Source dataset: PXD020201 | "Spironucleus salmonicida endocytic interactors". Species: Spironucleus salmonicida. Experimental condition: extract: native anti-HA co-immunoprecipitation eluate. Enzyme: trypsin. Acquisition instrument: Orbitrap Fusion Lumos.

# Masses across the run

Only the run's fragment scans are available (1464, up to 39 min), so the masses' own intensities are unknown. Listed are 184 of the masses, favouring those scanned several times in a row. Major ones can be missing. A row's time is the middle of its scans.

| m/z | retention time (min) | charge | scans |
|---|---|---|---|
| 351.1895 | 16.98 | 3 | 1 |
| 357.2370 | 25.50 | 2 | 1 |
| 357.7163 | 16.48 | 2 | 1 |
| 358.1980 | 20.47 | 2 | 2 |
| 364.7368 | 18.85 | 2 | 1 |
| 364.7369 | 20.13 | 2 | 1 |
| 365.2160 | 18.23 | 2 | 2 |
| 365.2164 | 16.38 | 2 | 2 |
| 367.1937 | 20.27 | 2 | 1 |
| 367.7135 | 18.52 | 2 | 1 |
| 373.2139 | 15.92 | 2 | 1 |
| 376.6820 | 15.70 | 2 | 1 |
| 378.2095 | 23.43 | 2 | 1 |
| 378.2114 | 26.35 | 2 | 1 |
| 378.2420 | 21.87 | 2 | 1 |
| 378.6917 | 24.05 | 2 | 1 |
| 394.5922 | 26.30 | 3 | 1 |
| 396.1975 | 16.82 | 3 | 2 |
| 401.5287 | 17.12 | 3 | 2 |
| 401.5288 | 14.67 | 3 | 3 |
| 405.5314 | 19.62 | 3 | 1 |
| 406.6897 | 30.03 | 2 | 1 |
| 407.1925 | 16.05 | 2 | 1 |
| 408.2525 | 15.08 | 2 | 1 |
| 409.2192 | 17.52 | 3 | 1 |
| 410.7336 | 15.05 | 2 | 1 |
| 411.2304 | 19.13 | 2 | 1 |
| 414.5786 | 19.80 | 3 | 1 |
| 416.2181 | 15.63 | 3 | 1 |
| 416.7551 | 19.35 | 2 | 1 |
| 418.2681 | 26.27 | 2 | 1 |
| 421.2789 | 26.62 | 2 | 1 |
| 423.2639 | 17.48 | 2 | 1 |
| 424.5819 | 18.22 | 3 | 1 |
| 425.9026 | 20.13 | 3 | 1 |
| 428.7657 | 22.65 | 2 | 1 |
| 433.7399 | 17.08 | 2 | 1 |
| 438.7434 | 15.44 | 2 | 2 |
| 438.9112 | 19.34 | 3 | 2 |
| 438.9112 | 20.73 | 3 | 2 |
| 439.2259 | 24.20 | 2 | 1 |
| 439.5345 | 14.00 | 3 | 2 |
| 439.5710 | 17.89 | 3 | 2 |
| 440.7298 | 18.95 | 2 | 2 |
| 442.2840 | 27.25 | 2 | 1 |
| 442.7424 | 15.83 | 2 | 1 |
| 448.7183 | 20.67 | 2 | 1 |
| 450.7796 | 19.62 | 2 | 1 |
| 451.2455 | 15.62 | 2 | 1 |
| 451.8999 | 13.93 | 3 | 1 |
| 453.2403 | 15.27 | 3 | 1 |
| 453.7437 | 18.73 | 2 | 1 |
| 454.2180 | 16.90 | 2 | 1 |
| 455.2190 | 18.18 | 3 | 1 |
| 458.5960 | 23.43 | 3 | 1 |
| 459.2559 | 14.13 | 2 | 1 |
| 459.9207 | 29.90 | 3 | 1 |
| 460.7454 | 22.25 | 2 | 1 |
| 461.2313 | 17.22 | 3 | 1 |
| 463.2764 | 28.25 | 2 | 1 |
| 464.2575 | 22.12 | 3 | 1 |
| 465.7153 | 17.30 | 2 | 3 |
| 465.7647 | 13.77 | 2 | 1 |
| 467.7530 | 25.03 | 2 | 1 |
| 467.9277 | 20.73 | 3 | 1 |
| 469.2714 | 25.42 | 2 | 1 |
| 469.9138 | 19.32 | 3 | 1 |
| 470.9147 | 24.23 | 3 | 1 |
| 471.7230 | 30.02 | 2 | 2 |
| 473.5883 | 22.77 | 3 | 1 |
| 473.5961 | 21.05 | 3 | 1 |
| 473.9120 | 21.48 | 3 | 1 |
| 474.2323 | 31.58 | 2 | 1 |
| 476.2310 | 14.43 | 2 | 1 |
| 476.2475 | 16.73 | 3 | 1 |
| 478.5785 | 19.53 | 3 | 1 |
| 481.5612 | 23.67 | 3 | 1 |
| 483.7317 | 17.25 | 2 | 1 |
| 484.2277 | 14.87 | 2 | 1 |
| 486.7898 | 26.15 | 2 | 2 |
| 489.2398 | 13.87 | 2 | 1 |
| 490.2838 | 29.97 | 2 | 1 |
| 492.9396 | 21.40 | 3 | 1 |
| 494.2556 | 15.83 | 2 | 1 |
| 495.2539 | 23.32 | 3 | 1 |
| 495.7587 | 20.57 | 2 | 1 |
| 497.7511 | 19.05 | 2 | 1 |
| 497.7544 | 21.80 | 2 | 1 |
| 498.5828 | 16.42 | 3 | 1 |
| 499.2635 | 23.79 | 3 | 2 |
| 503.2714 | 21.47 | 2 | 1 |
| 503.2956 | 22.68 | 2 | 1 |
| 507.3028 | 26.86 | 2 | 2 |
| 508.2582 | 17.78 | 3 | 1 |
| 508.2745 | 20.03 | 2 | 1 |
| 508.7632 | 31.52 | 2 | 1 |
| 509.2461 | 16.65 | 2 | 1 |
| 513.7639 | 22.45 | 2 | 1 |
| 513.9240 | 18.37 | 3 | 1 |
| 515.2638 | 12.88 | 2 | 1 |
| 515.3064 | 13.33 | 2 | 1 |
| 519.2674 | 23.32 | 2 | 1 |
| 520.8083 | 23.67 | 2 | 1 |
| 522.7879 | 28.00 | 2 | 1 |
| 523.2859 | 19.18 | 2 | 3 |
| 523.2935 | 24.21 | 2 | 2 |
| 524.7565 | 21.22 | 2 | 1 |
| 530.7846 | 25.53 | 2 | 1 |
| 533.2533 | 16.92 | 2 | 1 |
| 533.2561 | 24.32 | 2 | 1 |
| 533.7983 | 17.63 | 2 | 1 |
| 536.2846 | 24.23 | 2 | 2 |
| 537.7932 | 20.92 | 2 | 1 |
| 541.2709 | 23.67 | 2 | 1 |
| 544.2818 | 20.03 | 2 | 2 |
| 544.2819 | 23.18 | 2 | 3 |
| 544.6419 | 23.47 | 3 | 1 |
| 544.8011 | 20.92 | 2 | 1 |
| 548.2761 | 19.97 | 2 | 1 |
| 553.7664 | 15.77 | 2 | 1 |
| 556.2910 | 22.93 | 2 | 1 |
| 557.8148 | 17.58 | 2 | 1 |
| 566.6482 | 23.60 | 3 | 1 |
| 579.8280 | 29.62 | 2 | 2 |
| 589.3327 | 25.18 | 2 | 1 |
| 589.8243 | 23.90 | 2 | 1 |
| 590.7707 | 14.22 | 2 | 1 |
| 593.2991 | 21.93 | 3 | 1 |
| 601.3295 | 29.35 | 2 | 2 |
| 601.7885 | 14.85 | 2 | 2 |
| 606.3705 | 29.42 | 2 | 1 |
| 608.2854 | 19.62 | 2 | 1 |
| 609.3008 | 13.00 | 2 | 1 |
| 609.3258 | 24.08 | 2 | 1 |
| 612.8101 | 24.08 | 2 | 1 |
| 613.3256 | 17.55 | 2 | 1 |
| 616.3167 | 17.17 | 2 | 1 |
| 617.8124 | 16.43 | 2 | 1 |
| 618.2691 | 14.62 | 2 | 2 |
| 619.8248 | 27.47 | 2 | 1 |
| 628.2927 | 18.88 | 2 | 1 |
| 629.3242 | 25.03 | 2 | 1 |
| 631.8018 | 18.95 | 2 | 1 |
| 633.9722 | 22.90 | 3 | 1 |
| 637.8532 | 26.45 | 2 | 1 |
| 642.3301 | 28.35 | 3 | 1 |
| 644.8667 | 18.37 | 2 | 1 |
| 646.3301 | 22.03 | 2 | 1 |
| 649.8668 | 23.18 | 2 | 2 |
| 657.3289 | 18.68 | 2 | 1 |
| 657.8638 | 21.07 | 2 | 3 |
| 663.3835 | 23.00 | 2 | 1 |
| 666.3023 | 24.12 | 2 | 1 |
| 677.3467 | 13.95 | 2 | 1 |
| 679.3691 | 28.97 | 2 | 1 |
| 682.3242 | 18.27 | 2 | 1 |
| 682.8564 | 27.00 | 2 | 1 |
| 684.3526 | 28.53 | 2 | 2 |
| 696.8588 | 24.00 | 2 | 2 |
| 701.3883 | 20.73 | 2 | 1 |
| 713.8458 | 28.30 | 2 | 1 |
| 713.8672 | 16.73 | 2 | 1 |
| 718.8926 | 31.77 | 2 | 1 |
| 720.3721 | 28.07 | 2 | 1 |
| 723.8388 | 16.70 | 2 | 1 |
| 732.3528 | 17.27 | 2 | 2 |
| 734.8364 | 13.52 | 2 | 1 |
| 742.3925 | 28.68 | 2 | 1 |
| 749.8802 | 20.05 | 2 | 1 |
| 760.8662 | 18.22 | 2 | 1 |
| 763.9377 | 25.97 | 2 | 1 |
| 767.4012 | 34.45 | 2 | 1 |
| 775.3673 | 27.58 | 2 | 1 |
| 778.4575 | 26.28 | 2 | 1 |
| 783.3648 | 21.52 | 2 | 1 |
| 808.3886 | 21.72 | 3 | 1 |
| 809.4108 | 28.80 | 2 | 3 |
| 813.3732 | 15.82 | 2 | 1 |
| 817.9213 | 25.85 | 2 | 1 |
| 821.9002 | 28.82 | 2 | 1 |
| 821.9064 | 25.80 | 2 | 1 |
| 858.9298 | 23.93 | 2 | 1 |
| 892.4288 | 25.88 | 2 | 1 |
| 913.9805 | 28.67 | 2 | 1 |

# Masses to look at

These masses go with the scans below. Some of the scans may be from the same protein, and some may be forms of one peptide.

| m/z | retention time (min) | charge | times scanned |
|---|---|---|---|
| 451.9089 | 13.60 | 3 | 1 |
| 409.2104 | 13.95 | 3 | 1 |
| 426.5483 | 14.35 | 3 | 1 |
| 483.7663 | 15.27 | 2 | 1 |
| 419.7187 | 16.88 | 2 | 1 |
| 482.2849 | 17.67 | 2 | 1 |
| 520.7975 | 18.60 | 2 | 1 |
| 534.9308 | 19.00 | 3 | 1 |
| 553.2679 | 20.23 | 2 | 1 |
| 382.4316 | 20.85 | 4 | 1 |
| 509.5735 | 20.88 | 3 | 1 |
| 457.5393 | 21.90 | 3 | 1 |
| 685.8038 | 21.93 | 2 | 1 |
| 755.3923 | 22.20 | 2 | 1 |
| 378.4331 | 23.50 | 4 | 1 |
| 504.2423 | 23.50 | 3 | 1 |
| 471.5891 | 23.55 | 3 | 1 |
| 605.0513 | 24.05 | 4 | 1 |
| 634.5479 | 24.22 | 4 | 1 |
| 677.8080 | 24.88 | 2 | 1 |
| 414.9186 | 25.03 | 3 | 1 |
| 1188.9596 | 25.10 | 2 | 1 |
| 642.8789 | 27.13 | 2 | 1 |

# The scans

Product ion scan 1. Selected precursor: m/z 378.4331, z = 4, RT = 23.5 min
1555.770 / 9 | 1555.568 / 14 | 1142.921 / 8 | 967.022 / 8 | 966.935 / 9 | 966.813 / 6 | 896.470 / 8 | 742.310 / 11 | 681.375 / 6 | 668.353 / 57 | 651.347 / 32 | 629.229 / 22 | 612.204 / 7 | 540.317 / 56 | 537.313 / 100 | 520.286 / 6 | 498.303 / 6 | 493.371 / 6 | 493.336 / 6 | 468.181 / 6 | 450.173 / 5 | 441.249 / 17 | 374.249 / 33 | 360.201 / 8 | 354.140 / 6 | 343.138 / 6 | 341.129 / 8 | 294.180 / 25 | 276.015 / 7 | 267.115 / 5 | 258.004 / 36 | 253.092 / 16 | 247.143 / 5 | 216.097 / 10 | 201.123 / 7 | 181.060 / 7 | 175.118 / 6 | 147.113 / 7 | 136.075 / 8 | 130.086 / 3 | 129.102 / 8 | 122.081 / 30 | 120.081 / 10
Peak annotations: {"175.118": "y(1) +R", "374.249": "y(3) +AK", "537.313": "y(4) +Y", "668.353": "y(5) +M", "896.470": "y(7) +DL", "354.140": "b(3) +TDH", "468.181": "b(4) +N", "520.286": "y(4)-17", "450.173": "b(4)-18", "120.081": "imm F", "136.075": "imm Y"}
Matches:
* TDHNFDLMYAKR, probability 0.99

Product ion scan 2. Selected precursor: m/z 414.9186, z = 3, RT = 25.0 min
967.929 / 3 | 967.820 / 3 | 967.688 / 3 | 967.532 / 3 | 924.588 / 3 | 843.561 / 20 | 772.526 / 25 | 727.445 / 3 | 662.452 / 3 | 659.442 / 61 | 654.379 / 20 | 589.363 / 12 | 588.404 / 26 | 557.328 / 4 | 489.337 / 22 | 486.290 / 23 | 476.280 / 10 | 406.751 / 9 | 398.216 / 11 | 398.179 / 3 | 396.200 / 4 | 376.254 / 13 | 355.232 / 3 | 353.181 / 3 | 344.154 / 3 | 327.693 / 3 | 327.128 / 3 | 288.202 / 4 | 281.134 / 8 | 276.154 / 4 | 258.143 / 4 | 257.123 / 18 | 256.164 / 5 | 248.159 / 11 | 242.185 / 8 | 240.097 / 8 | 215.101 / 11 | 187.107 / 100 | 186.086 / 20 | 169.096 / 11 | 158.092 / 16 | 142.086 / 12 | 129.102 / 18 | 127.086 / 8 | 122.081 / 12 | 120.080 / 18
Peak annotations: {"248.159": "y(2) +TK", "376.254": "y(3) +K", "489.337": "y(4) +I", "588.404": "y(5) +V", "659.442": "y(6) +A", "772.526": "y(7) +I", "843.561": "y(8) +A", "215.101": "b(2) +DV", "129.102": "y(1)-18", "187.107": "a(2)", "158.092": "int(NA-28)", "186.086": "int(NA)", "242.185": "int(IK)", "256.164": "int(AAI)", "257.123": "int(NAA)", "355.232": "int(AIAV)"}
Matches:
* DVNAAIAVIKTK, probability 0.99

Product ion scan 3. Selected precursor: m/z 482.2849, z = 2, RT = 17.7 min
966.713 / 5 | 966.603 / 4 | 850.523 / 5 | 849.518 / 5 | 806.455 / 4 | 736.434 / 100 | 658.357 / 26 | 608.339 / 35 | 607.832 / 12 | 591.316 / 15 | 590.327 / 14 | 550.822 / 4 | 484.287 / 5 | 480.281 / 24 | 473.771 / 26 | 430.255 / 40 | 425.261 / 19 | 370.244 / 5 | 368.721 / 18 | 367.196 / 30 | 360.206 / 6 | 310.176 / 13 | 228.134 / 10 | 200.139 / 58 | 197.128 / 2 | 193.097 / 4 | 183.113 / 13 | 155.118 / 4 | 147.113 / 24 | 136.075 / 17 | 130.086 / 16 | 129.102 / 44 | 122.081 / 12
Peak annotations: {"147.113": "y(1) +K", "310.176": "y(2) +Y", "367.196": "y(3) +G", "480.281": "y(4) +I", "608.339": "y(5) +Q", "736.434": "y(6) +K", "368.721": "y(6)^2", "849.518": "y(7) +L", "425.261": "y(7)^2", "228.134": "b(2) +NL", "484.287": "b(4) +KQ", "129.102": "y(1)-18", "130.086": "y(1)-17", "591.316": "y(5)-17", "360.206": "y(6)-17^2", "200.139": "a(2)", "473.771": "p-17^2", "370.244": "int(LKQ)", "136.075": "imm Y", "850.523": "y(7) M+1"}
Matches:
* NLKQIGYK, probability 0.99

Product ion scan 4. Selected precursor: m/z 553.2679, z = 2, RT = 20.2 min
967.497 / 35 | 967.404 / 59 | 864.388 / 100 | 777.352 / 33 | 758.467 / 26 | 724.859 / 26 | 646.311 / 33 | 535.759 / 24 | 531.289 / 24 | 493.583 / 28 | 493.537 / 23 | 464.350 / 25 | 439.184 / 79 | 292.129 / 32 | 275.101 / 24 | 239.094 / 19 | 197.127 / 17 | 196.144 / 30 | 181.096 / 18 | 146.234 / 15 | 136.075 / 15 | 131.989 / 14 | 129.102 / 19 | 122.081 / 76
Peak annotations: {"531.289": "y(4)", "646.311": "y(5) +D", "777.352": "y(6) +M", "864.388": "y(7) +S"}
Matches:
* QLSMDEVQR, probability 0.95

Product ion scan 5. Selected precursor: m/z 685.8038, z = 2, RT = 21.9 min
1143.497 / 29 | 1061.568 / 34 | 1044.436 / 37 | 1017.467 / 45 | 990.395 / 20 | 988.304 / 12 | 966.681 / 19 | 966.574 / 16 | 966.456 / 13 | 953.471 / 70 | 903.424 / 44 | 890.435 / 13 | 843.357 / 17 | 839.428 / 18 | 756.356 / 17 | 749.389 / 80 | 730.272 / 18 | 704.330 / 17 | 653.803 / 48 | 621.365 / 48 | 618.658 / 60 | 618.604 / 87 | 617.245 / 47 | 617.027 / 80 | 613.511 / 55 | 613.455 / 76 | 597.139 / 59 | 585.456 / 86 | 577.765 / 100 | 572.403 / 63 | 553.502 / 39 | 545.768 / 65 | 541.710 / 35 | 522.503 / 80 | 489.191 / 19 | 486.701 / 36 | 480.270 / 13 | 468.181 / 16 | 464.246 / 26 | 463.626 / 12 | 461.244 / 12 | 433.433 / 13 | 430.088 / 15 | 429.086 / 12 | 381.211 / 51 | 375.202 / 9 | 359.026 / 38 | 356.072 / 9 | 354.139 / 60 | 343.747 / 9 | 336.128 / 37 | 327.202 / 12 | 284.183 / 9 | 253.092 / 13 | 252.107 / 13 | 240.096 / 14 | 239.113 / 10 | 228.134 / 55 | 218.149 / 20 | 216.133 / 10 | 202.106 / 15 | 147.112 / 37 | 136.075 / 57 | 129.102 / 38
Against scan 1, the neutral mass is about 140.11 Da lighter. The peaks in common include scan 1's b(3) and b(4). Moved by the same mass: that scan's y(7) to 756.356 (y(6) here).
Peak annotations: {"147.112": "y(1) +K", "218.149": "y(2) +A", "381.211": "y(3) +Y", "756.356": "y(6) +DLM[+15.9949]", "903.424": "y(7) +F", "1017.467": "y(8) +N", "577.765": "y(9)^2 +H", "354.139": "b(3) +TDH", "468.181": "b(4) +N", "730.272": "b(6) +FD", "843.357": "b(7) +L", "990.395": "b(8) +M[+15.9949]", "129.102": "y(1)-18", "464.246": "y(4)-64", "839.428": "y(7)-64", "953.471": "y(8)-64", "545.768": "y(9)-64^2", "336.128": "b(3)-18", "653.803": "p-64^2", "136.075": "imm Y"}
Matches:
* TDHNFDLM[+15.9949]YAK, probability 0.99

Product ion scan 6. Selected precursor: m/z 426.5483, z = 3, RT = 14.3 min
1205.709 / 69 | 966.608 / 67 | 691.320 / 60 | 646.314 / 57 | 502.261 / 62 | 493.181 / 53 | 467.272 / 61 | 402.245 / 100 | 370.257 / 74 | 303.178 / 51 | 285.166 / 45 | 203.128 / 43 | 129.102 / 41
Peak annotations: {"303.178": "y(2) +QR", "402.245": "y(3) +V", "646.314": "y(5) +DE", "285.166": "b(2) +RQ", "467.272": "b(4)-18", "370.257": "a(3)"}
Matches:
* RQLSM[+15.9949]DEVQR, probability 0.70
* none of these, probability 0.30

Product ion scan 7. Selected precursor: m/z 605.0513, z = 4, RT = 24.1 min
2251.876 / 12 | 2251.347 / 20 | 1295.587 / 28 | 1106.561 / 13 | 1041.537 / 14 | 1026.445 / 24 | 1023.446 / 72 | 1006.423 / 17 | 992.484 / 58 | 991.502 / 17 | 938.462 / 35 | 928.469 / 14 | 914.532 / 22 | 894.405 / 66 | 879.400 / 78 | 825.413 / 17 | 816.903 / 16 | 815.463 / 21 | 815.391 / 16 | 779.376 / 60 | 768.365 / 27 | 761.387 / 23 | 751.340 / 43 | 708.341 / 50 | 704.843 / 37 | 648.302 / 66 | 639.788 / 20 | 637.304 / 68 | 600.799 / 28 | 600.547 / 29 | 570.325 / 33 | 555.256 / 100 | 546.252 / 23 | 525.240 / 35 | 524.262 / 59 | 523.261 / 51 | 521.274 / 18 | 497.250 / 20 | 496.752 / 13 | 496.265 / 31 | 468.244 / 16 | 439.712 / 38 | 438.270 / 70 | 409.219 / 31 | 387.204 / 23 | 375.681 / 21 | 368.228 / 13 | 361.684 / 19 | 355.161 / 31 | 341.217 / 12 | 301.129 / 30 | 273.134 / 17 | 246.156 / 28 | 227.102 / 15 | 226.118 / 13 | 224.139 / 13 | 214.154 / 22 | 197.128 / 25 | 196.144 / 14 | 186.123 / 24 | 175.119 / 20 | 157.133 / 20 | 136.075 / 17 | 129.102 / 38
Peak annotations: {"175.119": "y(1) +R", "246.156": "y(2) +A", "409.219": "y(3) +Y", "523.261": "y(4) +N", "637.304": "y(5) +N", "708.341": "y(6) +A", "779.376": "y(7) +A", "894.405": "y(8) +D", "1023.446": "y(9) +E", "1295.587": "y(12) +SGK", "648.302": "y(12)^2", "704.843": "y(13)^2 +I", "761.387": "y(14)^2 +L", "825.413": "y(15)^2 +Q", "938.462": "y(17)^2 +PE", "768.365": "b(6)", "1006.423": "y(9)-17", "639.788": "y(12)-17^2", "816.903": "y(15)-17^2", "224.139": "b(2)-18", "387.204": "b(3)-18", "524.262": "b(4)-18", "525.240": "b(4)-17", "751.340": "b(6)-17", "375.681": "b(6)-18^2", "879.400": "b(7)-17", "439.712": "b(7)-18^2", "991.502": "b(8)-18", "992.484": "b(8)-17", "214.154": "a(2)", "600.547": "p-18^4", "600.799": "p-17^4", "186.123": "int(GK)", "227.102": "int(PE)", "273.134": "int(YH-28)", "301.129": "int(YH)", "355.161": "int(PEQ)", "468.244": "int(PEQL)", "136.075": "imm Y"}
Matches:
* QIYHPEQLISGKEDAANNYAR, probability 0.99

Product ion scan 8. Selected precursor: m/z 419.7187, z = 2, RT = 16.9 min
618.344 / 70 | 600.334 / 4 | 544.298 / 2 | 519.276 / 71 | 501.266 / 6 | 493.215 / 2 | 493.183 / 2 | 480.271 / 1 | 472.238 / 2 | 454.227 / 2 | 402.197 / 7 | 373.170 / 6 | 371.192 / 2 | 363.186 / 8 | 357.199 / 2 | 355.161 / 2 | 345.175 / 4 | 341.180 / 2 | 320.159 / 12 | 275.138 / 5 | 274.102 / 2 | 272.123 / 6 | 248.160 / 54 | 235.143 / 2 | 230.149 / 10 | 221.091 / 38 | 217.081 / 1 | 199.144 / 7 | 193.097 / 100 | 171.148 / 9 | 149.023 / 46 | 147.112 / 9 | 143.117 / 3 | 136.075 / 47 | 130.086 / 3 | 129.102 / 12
Peak annotations: {"147.112": "y(1) +K", "248.160": "y(2) +T", "363.186": "y(3) +D", "519.276": "y(5) +VG", "618.344": "y(6) +V", "221.091": "b(2) +GY", "320.159": "b(3) +V", "129.102": "y(1)-18", "130.086": "y(1)-17", "230.149": "y(2)-18", "345.175": "y(3)-18", "402.197": "y(4)-18", "501.266": "y(5)-18", "600.334": "y(6)-18", "193.097": "a(2)", "171.148": "int(VV-28)", "199.144": "int(VV)", "217.081": "int(DT)", "272.123": "int(VGD)", "274.102": "int(GDT)", "371.192": "int(VVGD)", "373.170": "int(VGDT)", "136.075": "imm Y"}
Matches:
* GYVVGDTK, probability 0.95

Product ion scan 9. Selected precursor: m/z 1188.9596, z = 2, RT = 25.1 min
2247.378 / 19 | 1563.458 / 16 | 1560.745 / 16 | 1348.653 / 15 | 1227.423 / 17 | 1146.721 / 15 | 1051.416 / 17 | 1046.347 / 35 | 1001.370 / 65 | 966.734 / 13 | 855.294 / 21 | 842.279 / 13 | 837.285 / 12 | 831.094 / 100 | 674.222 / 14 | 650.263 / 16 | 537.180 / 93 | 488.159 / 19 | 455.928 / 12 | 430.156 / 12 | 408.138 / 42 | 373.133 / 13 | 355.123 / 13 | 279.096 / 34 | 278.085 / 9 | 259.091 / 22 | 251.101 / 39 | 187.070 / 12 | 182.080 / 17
Peak annotations: {"182.080": "y(1) +Y", "855.294": "y(8)", "1227.423": "y(12)", "279.096": "b(2) +DY", "408.138": "b(3) +E", "537.180": "b(4) +E", "650.263": "b(5) +I", "1051.416": "b(9)", "837.285": "y(8)-18", "251.101": "a(2)", "187.070": "int(AD)", "259.091": "int(EE)", "373.133": "int(ADGE)"}
Matches:
* DYEEIGQDTVADGEGEGGEEDY, probability 0.90

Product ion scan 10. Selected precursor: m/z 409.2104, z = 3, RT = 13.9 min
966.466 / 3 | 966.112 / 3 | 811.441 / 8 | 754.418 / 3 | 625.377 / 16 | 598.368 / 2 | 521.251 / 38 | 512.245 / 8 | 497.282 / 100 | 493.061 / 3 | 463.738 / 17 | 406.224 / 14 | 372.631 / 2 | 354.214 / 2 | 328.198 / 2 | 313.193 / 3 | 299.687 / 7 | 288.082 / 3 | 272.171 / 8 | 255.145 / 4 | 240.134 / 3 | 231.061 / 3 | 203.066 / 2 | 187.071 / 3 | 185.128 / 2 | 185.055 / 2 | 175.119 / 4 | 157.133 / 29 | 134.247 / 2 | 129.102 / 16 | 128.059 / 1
Peak annotations: {"175.119": "y(1) +R", "272.171": "y(2) +P", "497.282": "y(4) +PQ", "625.377": "y(5) +K", "313.193": "y(5)^2", "754.418": "y(6) +E", "811.441": "y(7) +G", "406.224": "y(7)^2", "463.738": "y(8)^2 +D", "521.251": "y(9)^2 +D", "185.128": "b(2) +AI", "255.145": "y(2)-17", "512.245": "y(9)-18^2", "157.133": "a(2)", "187.071": "int(GE)", "203.066": "int(DD-28)", "231.061": "int(DD)", "288.082": "int(DDG)", "354.214": "int(KPQ)"}
Matches:
* AIDDGEKPQPR, probability 0.99

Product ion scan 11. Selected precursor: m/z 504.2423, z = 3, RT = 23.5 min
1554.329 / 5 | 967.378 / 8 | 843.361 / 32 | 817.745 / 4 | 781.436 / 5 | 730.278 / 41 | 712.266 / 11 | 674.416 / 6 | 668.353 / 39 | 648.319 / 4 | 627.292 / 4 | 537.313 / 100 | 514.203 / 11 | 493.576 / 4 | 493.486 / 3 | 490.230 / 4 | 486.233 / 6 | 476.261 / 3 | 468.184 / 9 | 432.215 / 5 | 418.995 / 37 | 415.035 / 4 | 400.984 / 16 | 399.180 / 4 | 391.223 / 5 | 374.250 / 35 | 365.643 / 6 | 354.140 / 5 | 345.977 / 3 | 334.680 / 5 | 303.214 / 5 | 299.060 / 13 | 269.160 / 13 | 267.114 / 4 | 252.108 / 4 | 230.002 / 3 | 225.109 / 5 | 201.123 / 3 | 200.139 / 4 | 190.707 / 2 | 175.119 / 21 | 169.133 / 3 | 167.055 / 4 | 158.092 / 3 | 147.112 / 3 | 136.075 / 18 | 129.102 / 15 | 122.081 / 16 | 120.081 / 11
The same neutral mass as scan 1, at another charge and at about the same time. The peaks in common include scan 1's b(3), b(4), y(1), y(3), y(4) and y(5).
Peak annotations: {"175.119": "y(1) +R", "303.214": "y(2) +K", "374.250": "y(3) +A", "537.313": "y(4) +Y", "269.160": "y(4)^2", "668.353": "y(5) +M", "334.680": "y(5)^2", "781.436": "y(6) +L", "391.223": "y(6)^2", "432.215": "y(10)^3", "354.140": "b(3) +TDH", "468.184": "b(4) +N", "730.278": "b(6) +FD", "365.643": "b(6)^2", "843.361": "b(7) +L", "158.092": "y(1)-17", "712.266": "b(6)-18", "200.139": "int(AK)", "252.108": "int(HN)", "399.180": "int(HNF)", "490.230": "int(NFDL)", "514.203": "int(DHNF)", "120.081": "imm F", "136.075": "imm Y"}
Matches:
* TDHNFDLMYAKR, probability 0.99

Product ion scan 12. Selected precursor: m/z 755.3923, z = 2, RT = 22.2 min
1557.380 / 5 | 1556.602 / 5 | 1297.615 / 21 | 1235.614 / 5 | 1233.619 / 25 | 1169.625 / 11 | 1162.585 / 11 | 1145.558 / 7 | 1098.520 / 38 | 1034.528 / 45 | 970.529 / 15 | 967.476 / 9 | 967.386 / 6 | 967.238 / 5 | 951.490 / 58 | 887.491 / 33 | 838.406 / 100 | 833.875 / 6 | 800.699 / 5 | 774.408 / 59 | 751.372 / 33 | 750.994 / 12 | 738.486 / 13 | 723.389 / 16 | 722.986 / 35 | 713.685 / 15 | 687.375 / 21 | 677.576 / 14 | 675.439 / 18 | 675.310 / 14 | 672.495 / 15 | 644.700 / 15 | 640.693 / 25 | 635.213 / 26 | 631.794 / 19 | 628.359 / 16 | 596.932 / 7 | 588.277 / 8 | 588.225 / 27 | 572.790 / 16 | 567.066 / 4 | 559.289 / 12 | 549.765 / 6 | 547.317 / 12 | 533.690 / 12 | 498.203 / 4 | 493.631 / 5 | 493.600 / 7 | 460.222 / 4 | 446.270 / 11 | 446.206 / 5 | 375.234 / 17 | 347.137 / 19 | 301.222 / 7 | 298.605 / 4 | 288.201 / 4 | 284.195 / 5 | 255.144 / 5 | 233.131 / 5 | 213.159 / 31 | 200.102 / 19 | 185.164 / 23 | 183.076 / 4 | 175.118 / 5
Peak annotations: {"175.118": "y(1) +R", "288.201": "y(2) +L", "375.234": "y(3) +S", "446.270": "y(4) +A", "547.317": "y(5) +T", "751.372": "y(7) +GM[+15.9949]", "838.406": "y(8) +S", "951.490": "y(9) +I", "1098.520": "y(10) +M[+15.9949]", "549.765": "y(10)^2", "1297.615": "y(12) +AQ", "213.159": "b(2) +IV", "284.195": "b(3) +A", "559.289": "b(5) +QM[+15.9949]", "687.375": "y(7)-64", "774.408": "y(8)-64", "887.491": "y(9)-64", "1034.528": "y(10)-64", "1162.585": "y(11)-64", "1233.619": "y(12)-64", "185.164": "a(2)", "723.389": "p-64^2", "347.137": "int(AQM[+15.9949])", "446.206": "int(VAQM[+15.9949])", "460.222": "int(AQM[+15.9949]I)"}
Matches:
* IVAQM[+15.9949]ISGM[+15.9949]TASLR, probability 0.99

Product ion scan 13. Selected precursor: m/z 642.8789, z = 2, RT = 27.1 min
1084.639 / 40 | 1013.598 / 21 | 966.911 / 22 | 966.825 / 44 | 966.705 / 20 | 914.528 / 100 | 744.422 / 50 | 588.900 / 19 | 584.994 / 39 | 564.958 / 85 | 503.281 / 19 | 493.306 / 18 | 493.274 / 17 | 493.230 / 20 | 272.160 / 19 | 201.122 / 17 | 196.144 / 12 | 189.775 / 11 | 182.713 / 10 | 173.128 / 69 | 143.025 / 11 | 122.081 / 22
Peak annotations: {"503.281": "y(4)", "744.422": "y(6) +IQ", "914.528": "y(8) +GI", "1013.598": "y(9) +V", "1084.639": "y(10) +A", "201.122": "b(2) +TV", "272.160": "b(3) +A", "173.128": "a(2)"}
Matches:
* TVAVGIIQEVQK, probability 0.90

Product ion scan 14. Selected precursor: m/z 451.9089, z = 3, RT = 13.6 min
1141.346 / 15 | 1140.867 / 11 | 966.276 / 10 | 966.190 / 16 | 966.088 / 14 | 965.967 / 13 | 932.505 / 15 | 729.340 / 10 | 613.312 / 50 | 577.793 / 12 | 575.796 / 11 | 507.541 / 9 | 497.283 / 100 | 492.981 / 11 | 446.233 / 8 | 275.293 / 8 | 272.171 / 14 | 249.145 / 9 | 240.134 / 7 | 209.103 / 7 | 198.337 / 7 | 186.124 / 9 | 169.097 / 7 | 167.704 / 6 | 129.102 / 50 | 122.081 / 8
Peak annotations: {"272.171": "y(2) +PR", "497.283": "y(4) +PQ", "249.145": "y(4)^2", "577.793": "y(10)^2", "613.312": "y(11)^2 +A", "729.340": "b(7)", "446.233": "p-17^3"}
Matches:
* KAIDDGEKPQPR, probability 0.90

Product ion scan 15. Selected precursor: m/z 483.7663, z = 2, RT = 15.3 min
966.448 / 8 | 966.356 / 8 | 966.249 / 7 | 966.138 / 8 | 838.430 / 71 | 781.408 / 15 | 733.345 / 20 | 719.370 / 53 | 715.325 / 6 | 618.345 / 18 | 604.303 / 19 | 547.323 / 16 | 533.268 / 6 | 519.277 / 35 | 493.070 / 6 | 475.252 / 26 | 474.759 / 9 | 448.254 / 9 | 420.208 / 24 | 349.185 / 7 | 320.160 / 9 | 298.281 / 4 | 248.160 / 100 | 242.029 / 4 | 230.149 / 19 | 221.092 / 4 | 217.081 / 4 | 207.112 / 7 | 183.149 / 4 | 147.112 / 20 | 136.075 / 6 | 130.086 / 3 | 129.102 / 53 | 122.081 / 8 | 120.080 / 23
Relative to scan 8, this peptide measures about 128.10 Da heavier. The peaks in common include scan 8's y(1), y(2), y(5) and y(6). Shifted by that mass: scan 8's b(2) to 349.185 (b(3) here), b(3) to 448.254 (b(4) here).
Peak annotations: {"147.112": "y(1) +K", "248.160": "y(2) +T", "420.208": "y(4) +GD", "519.277": "y(5) +V", "618.345": "y(6) +V", "781.408": "y(7) +Y", "838.430": "y(8) +G", "349.185": "b(3) +KGY", "448.254": "b(4) +V", "547.323": "b(5) +V", "719.370": "b(7) +GD", "129.102": "y(1)-18", "130.086": "y(1)-17", "230.149": "y(2)-18", "474.759": "p-18^2", "475.252": "p-17^2", "217.081": "int(DT)", "221.092": "int(GY)", "320.160": "int(GYV)", "136.075": "imm Y"}
Matches:
* KGYVVGDTK, probability 0.99

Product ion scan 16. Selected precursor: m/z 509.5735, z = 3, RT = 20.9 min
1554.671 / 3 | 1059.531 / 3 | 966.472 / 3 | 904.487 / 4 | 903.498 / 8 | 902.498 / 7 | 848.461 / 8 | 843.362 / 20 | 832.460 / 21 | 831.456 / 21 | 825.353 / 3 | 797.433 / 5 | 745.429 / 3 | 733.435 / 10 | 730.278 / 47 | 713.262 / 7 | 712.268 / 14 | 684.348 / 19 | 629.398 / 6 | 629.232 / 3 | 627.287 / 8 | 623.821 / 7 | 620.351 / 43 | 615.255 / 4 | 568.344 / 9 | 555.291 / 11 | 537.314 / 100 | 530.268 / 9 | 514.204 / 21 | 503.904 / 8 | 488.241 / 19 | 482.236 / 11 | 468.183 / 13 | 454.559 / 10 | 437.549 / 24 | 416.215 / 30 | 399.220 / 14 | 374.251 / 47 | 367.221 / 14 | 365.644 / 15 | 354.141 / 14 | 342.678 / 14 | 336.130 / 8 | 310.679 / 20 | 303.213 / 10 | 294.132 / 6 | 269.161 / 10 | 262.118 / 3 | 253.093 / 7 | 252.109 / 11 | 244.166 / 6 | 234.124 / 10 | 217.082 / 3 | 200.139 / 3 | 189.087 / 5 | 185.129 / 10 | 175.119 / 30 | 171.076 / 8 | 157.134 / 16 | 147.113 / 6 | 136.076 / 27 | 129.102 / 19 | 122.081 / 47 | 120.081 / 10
Relative to scan 11, this peptide measures about 15.99 Da heavier. The peaks in common include that scan's b(6), b(6)^2, b(7), y(1), y(2), y(3), y(4) and y(4)^2. Shifted by that mass, divided by the ion's charge: scan 11's y(5) to 684.348, y(5)^2 to 342.678, y(6) to 797.433, y(6)^2 to 399.220, y(10)^3 to 437.549.
Peak annotations: {"175.119": "y(1) +R", "303.213": "y(2) +K", "374.251": "y(3) +A", "537.314": "y(4) +Y", "269.161": "y(4)^2", "684.348": "y(5) +M[+15.9949]", "342.678": "y(5)^2", "797.433": "y(6) +L", "399.220": "y(6)^2", "1059.531": "y(8) +FD", "530.268": "y(8)^2", "437.549": "y(10)^3 +HN", "217.082": "b(2) +TD", "354.141": "b(3) +H", "468.183": "b(4) +N", "615.255": "b(5) +F", "730.278": "b(6) +D", "365.644": "b(6)^2", "843.362": "b(7) +L", "620.351": "y(5)-64", "310.679": "y(5)-64^2", "733.435": "y(6)-64", "367.221": "y(6)-64^2", "848.461": "y(7)-64", "336.130": "b(3)-18", "712.268": "b(6)-18", "825.353": "b(7)-18", "189.087": "a(2)", "488.241": "p-64^3", "200.139": "int(AK)", "234.124": "int(NF-28)", "252.109": "int(HN)", "253.093": "int(DH)", "262.118": "int(NF)", "514.204": "int(DHNF)", "120.081": "imm F", "136.076": "imm Y"}
Matches:
* TDHNFDLM[+15.9949]YAKR, probability 0.99

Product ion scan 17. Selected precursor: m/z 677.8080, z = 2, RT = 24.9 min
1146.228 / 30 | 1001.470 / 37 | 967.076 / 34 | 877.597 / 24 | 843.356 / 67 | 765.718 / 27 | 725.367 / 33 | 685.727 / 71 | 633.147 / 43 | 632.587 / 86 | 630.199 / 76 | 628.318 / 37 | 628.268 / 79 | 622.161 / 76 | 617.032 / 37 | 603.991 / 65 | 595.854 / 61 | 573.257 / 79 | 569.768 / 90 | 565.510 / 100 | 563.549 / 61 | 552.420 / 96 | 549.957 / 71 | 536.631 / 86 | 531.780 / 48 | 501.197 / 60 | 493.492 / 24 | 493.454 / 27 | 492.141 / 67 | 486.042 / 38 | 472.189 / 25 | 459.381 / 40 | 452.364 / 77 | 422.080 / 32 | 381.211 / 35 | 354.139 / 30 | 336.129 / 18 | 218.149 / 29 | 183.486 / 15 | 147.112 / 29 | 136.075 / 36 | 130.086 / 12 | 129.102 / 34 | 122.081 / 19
Relative to scan 5, this peptide measures about 15.99 Da lighter. The peaks in common include scan 5's b(3), b(7), y(1), y(2) and y(3). Moved by the same mass, divided by the ion's charge: scan 5's y(8) to 1001.470, y(9)^2 to 569.768.
Peak annotations: {"147.112": "y(1) +K", "218.149": "y(2) +A", "381.211": "y(3) +Y", "1001.470": "y(8)", "569.768": "y(9)^2 +H", "354.139": "b(3) +TDH", "843.356": "b(7)", "129.102": "y(1)-18", "130.086": "y(1)-17", "336.129": "b(3)-18", "136.075": "imm Y"}
Matches:
* TDHNFDLMYAK, probability 0.99

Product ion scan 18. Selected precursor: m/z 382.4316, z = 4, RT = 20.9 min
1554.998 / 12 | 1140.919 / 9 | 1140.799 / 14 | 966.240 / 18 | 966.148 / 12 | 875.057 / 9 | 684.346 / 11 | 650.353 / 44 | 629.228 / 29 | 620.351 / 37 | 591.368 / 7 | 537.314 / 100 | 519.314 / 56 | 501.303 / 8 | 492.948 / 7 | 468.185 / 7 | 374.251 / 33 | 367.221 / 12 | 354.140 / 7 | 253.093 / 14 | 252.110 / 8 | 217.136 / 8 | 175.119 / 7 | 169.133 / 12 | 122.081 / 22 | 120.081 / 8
Same neutral mass as scan 16, in a different charge state and at about the same time. Shared peaks include that scan's b(3), b(4), y(1), y(3), y(4) and y(5).
Peak annotations: {"175.119": "y(1) +R", "374.251": "y(3) +AK", "537.314": "y(4) +Y", "684.346": "y(5) +M[+15.9949]", "354.140": "b(3) +TDH", "468.185": "b(4) +N", "620.351": "y(5)-64", "120.081": "imm F"}
Matches:
* TDHNFDLM[+15.9949]YAKR, probability 0.99

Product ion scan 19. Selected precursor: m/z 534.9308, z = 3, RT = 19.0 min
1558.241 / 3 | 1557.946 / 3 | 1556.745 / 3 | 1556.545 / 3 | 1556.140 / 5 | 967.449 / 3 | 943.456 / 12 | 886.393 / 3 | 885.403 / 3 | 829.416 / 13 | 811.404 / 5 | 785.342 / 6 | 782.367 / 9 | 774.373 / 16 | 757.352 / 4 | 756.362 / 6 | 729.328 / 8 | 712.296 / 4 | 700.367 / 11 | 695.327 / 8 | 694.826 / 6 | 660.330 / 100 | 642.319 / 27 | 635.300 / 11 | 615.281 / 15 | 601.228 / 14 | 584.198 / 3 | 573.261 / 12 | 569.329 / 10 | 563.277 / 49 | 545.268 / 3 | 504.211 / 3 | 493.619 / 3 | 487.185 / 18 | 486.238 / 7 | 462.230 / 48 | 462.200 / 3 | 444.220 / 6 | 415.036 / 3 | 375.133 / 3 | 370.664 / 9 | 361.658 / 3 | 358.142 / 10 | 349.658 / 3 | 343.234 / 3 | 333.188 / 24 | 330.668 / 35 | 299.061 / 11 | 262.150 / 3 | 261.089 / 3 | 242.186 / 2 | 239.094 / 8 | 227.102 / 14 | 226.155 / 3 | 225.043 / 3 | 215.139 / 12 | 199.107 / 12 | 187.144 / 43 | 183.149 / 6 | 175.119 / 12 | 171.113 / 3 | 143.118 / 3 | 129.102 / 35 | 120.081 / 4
Peak annotations: {"175.119": "y(1) +R", "262.150": "y(2) +S", "333.188": "y(3) +A", "462.230": "y(4) +E", "563.277": "y(5) +T", "660.330": "y(6) +P", "330.668": "y(6)^2", "774.373": "y(7) +N", "694.826": "y(12)^2", "215.139": "b(2) +TL", "343.234": "b(3) +K", "569.329": "b(5) +PE", "700.367": "b(6) +M", "829.416": "b(7) +E", "943.456": "b(8) +N", "444.220": "y(4)-18", "545.268": "y(5)-18", "642.319": "y(6)-18", "756.362": "y(7)-18", "757.352": "y(7)-17", "885.403": "y(8)-18", "886.393": "y(8)-17", "811.404": "b(7)-18", "187.144": "a(2)", "171.113": "int(PT-28)", "199.107": "int(PT)", "226.155": "int(KP)", "227.102": "int(PE)", "242.186": "int(LK)", "261.089": "int(EM)", "358.142": "int(PEM)", "375.133": "int(MEN)", "486.238": "int(KPEM)", "487.185": "int(PEME)", "601.228": "int(PEMEN)", "695.327": "y(12)^2 M+1"}
Matches:
* TLKPEMENPTEASR, probability 0.99

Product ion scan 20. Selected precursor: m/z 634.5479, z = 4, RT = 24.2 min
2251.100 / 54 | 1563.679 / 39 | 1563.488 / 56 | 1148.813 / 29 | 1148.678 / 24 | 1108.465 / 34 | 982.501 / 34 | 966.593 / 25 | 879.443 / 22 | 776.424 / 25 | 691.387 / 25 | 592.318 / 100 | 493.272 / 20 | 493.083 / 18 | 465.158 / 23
Peak annotations: {"592.318": "y(5)", "691.387": "y(6) +V", "1108.465": "b(9)"}
Matches:
* SVEM[+15.9949]HHEELPQAGPGDNVGFNVR, probability 0.60
* none of these, probability 0.40

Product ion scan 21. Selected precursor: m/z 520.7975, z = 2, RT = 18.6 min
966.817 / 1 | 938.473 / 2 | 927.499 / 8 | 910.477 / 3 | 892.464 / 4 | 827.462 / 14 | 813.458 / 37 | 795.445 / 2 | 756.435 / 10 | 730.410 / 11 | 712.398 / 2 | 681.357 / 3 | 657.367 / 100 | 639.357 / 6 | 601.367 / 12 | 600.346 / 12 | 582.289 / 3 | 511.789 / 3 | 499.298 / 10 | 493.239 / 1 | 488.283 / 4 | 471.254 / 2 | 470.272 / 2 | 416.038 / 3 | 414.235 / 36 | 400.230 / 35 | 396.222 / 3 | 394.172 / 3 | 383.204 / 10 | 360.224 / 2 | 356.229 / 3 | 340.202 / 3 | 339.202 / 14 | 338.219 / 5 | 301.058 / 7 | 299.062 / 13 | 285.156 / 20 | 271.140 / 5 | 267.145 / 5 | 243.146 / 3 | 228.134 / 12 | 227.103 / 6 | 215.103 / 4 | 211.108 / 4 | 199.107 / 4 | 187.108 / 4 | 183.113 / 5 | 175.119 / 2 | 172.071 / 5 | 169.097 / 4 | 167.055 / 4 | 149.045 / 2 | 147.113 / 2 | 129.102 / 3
Peak annotations: {"175.119": "y(1) +R", "400.230": "y(4) +PAG", "499.298": "y(5) +V", "600.346": "y(6) +T", "657.367": "y(7) +G", "756.435": "y(8) +V", "813.458": "y(9) +G", "927.499": "y(10) +N", "228.134": "b(2) +IN", "285.156": "b(3) +G", "383.204": "y(4)-17", "639.357": "y(7)-18", "795.445": "y(9)-18", "910.477": "y(10)-17", "211.108": "b(2)-17", "267.145": "b(3)-18", "511.789": "p-18^2", "169.097": "int(PA)", "172.071": "int(NG)", "271.140": "int(NGV)"}
Matches:
* INGVGTVPAGR, probability 0.99

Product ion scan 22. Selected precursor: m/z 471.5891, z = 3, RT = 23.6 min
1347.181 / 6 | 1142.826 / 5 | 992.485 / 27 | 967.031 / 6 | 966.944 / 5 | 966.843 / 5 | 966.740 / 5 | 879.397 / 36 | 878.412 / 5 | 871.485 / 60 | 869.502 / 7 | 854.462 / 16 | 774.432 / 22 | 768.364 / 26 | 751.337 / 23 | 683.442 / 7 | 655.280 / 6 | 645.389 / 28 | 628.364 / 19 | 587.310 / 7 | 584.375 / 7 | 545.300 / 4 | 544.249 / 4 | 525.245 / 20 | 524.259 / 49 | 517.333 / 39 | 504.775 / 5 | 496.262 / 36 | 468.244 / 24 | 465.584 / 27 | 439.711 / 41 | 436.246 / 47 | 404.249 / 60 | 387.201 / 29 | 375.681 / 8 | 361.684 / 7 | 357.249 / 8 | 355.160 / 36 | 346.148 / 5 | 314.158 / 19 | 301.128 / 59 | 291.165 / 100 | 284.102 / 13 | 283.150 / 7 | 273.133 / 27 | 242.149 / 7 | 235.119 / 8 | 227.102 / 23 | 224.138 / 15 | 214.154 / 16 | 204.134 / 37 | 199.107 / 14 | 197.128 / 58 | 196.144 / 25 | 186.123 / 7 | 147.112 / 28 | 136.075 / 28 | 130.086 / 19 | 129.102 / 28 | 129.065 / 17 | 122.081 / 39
Against scan 7, the neutral mass is about 1004.43 Da lighter. Shared peaks include that scan's b(6). Moved by the same mass, divided by the ion's charge: scan 7's y(12) to 291.165 (y(3) here), y(17)^2 to 436.246 (y(8)^2 here).
Peak annotations: {"147.112": "y(1) +K", "204.134": "y(2) +G", "291.165": "y(3) +S", "404.249": "y(4) +I", "517.333": "y(5) +L", "645.389": "y(6) +Q", "774.432": "y(7) +E", "871.485": "y(8) +P", "436.246": "y(8)^2", "504.775": "y(9)^2 +H", "242.149": "b(2) +QI", "768.364": "b(6)", "129.102": "y(1)-18", "130.086": "y(1)-17", "186.123": "y(2)-18", "628.364": "y(6)-17", "854.462": "y(8)-17", "224.138": "b(2)-18", "387.201": "b(3)-18", "524.259": "b(4)-18", "525.245": "b(4)-17", "751.337": "b(6)-17", "375.681": "b(6)-18^2", "878.412": "b(7)-18", "879.397": "b(7)-17", "439.711": "b(7)-18^2", "992.485": "b(8)-17", "214.154": "a(2)", "465.584": "p-18^3", "199.107": "int(PE-28)", "227.102": "int(PE)", "235.119": "int(HP)", "273.133": "int(YH-28)", "301.128": "int(YH)", "355.160": "int(PEQ)", "468.244": "int(PEQL)", "136.075": "imm Y"}
Matches:
* QIYHPEQLISGK, probability 0.99

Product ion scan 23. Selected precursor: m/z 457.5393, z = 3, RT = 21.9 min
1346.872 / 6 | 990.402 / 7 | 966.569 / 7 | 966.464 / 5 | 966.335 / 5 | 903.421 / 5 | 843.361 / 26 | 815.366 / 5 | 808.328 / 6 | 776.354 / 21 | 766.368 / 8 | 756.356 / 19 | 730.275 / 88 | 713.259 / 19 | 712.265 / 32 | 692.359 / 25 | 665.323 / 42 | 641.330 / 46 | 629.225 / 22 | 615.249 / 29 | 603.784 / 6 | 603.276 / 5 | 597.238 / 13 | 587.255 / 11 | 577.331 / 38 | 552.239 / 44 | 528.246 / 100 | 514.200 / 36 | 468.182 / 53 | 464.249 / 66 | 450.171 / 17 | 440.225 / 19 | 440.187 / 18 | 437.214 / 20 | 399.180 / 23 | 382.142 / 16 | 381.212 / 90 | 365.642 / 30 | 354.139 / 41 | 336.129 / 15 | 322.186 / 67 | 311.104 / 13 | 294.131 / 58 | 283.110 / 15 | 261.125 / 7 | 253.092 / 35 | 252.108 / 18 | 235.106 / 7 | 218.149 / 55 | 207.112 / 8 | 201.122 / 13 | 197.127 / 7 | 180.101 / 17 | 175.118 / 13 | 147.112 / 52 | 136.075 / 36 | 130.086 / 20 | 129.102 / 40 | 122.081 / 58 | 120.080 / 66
Same neutral mass as scan 5, at another charge and at about the same time. The peaks in common include scan 5's b(6), b(7), b(8), y(1), y(2), y(3), y(6) and y(7).
Peak annotations: {"147.112": "y(1) +K", "218.149": "y(2) +A", "381.212": "y(3) +Y", "528.246": "y(4) +M[+15.9949]", "641.330": "y(5) +L", "756.356": "y(6) +D", "903.421": "y(7) +F", "354.139": "b(3) +TDH", "468.182": "b(4) +N", "615.249": "b(5) +F", "730.275": "b(6) +D", "365.642": "b(6)^2", "843.361": "b(7) +L", "990.402": "b(8) +M[+15.9949]", "129.102": "y(1)-18", "130.086": "y(1)-17", "201.122": "y(2)-17", "464.249": "y(4)-64", "577.331": "y(5)-64", "692.359": "y(6)-64", "336.129": "b(3)-18", "450.171": "b(4)-18", "597.238": "b(5)-18", "712.265": "b(6)-18", "440.187": "a(4)", "587.255": "a(5)", "815.366": "a(7)", "207.112": "int(YA-28)", "235.106": "int(YA)", "252.108": "int(HN)", "253.092": "int(DH)", "261.125": "int(LM[+15.9949])", "283.110": "int(M[+15.9949]Y-28)", "311.104": "int(M[+15.9949]Y)", "382.142": "int(M[+15.9949]YA)", "514.200": "int(DHNF)", "120.080": "imm F", "136.075": "imm Y"}
Matches:
* TDHNFDLM[+15.9949]YAK, probability 0.99

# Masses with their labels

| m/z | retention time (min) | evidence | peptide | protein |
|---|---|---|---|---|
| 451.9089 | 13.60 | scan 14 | KAIDDGEKPQPR | Uncharacterized protein (V6LC51) |
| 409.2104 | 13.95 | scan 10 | AIDDGEKPQPR | Uncharacterized protein (V6LC51) |
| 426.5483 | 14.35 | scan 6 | RQLSM[+15.9949]DEVQR (uncertain) | Uncharacterized protein (V6LC51), if the peptide is right |
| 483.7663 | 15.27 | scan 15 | KGYVVGDTK | Elongation factor 1-alpha (V6LHU9) |
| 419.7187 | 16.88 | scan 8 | GYVVGDTK | Elongation factor 1-alpha (V6LHU9) |
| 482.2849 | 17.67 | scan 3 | NLKQIGYK | Elongation factor 1-alpha (V6LHU9) |
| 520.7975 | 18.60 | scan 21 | INGVGTVPAGR | Elongation factor 1-alpha (V6LHU9) |
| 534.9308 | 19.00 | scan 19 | TLKPEMENPTEASR | Elongation factor 1-alpha (V6LHU9) |
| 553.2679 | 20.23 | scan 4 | QLSMDEVQR | Uncharacterized protein (V6LC51) |
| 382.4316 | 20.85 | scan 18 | TDHNFDLM[+15.9949]YAKR | Tubulin alpha chain (V6LKH9) |
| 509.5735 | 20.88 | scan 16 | TDHNFDLM[+15.9949]YAKR | Tubulin alpha chain (V6LKH9) |
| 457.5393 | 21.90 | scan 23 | TDHNFDLM[+15.9949]YAK | Tubulin alpha chain (V6LKH9) |
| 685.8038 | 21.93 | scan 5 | TDHNFDLM[+15.9949]YAK | Tubulin alpha chain (V6LKH9) |
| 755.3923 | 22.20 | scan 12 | IVAQM[+15.9949]ISGM[+15.9949]TASLR | Tubulin alpha chain (V6LKH9) |
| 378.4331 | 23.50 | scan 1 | TDHNFDLMYAKR | Tubulin alpha chain (V6LKH9) |
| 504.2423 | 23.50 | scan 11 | TDHNFDLMYAKR | Tubulin alpha chain (V6LKH9) |
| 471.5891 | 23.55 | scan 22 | QIYHPEQLISGK | Tubulin alpha chain (V6LKH9) |
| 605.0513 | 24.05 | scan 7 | QIYHPEQLISGKEDAANNYAR | Tubulin alpha chain (V6LKH9) |
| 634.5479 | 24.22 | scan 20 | SVEM[+15.9949]HHEELPQAGPGDNVGFNVR (uncertain) | Elongation factor 1-alpha (V6LHU9), if the peptide is right |
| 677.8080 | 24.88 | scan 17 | TDHNFDLMYAK | Tubulin alpha chain (V6LKH9) |
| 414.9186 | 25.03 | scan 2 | DVNAAIAVIKTK | Tubulin alpha chain (V6LKH9) |
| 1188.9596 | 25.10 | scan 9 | DYEEIGQDTVADGEGEGGEEDY | Tubulin alpha chain (V6LKH9) |
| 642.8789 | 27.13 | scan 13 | TVAVGIIQEVQK | Elongation factor 1-alpha (V6LHU9) |

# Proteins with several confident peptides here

- Scans 1, 2, 5, 7, 9, 11, 12, 16, 17, 18, 22 and 23: 7 peptides of Tubulin alpha chain (SS50377_14721, V6LKH9). These scans cover residues 85-105, 230-243, 327-338, 391-402 and 431-452 of its 452 residues.
- Scans 3, 8, 13, 15, 19 and 21: 6 peptides of Elongation factor 1-alpha (SS50377_16931, V6LHU9). These scans cover residues 177-184, 245-255, 311-319, 372-385 and 421-432 of its 438 residues. Scan 20 may belong here too.
- Scans 4, 10 and 14: 3 peptides of Uncharacterized protein (SS50377_18354, V6LC51). These scans cover residues 253-264 and 279-287 of its 395 residues. Scan 6 may belong here too.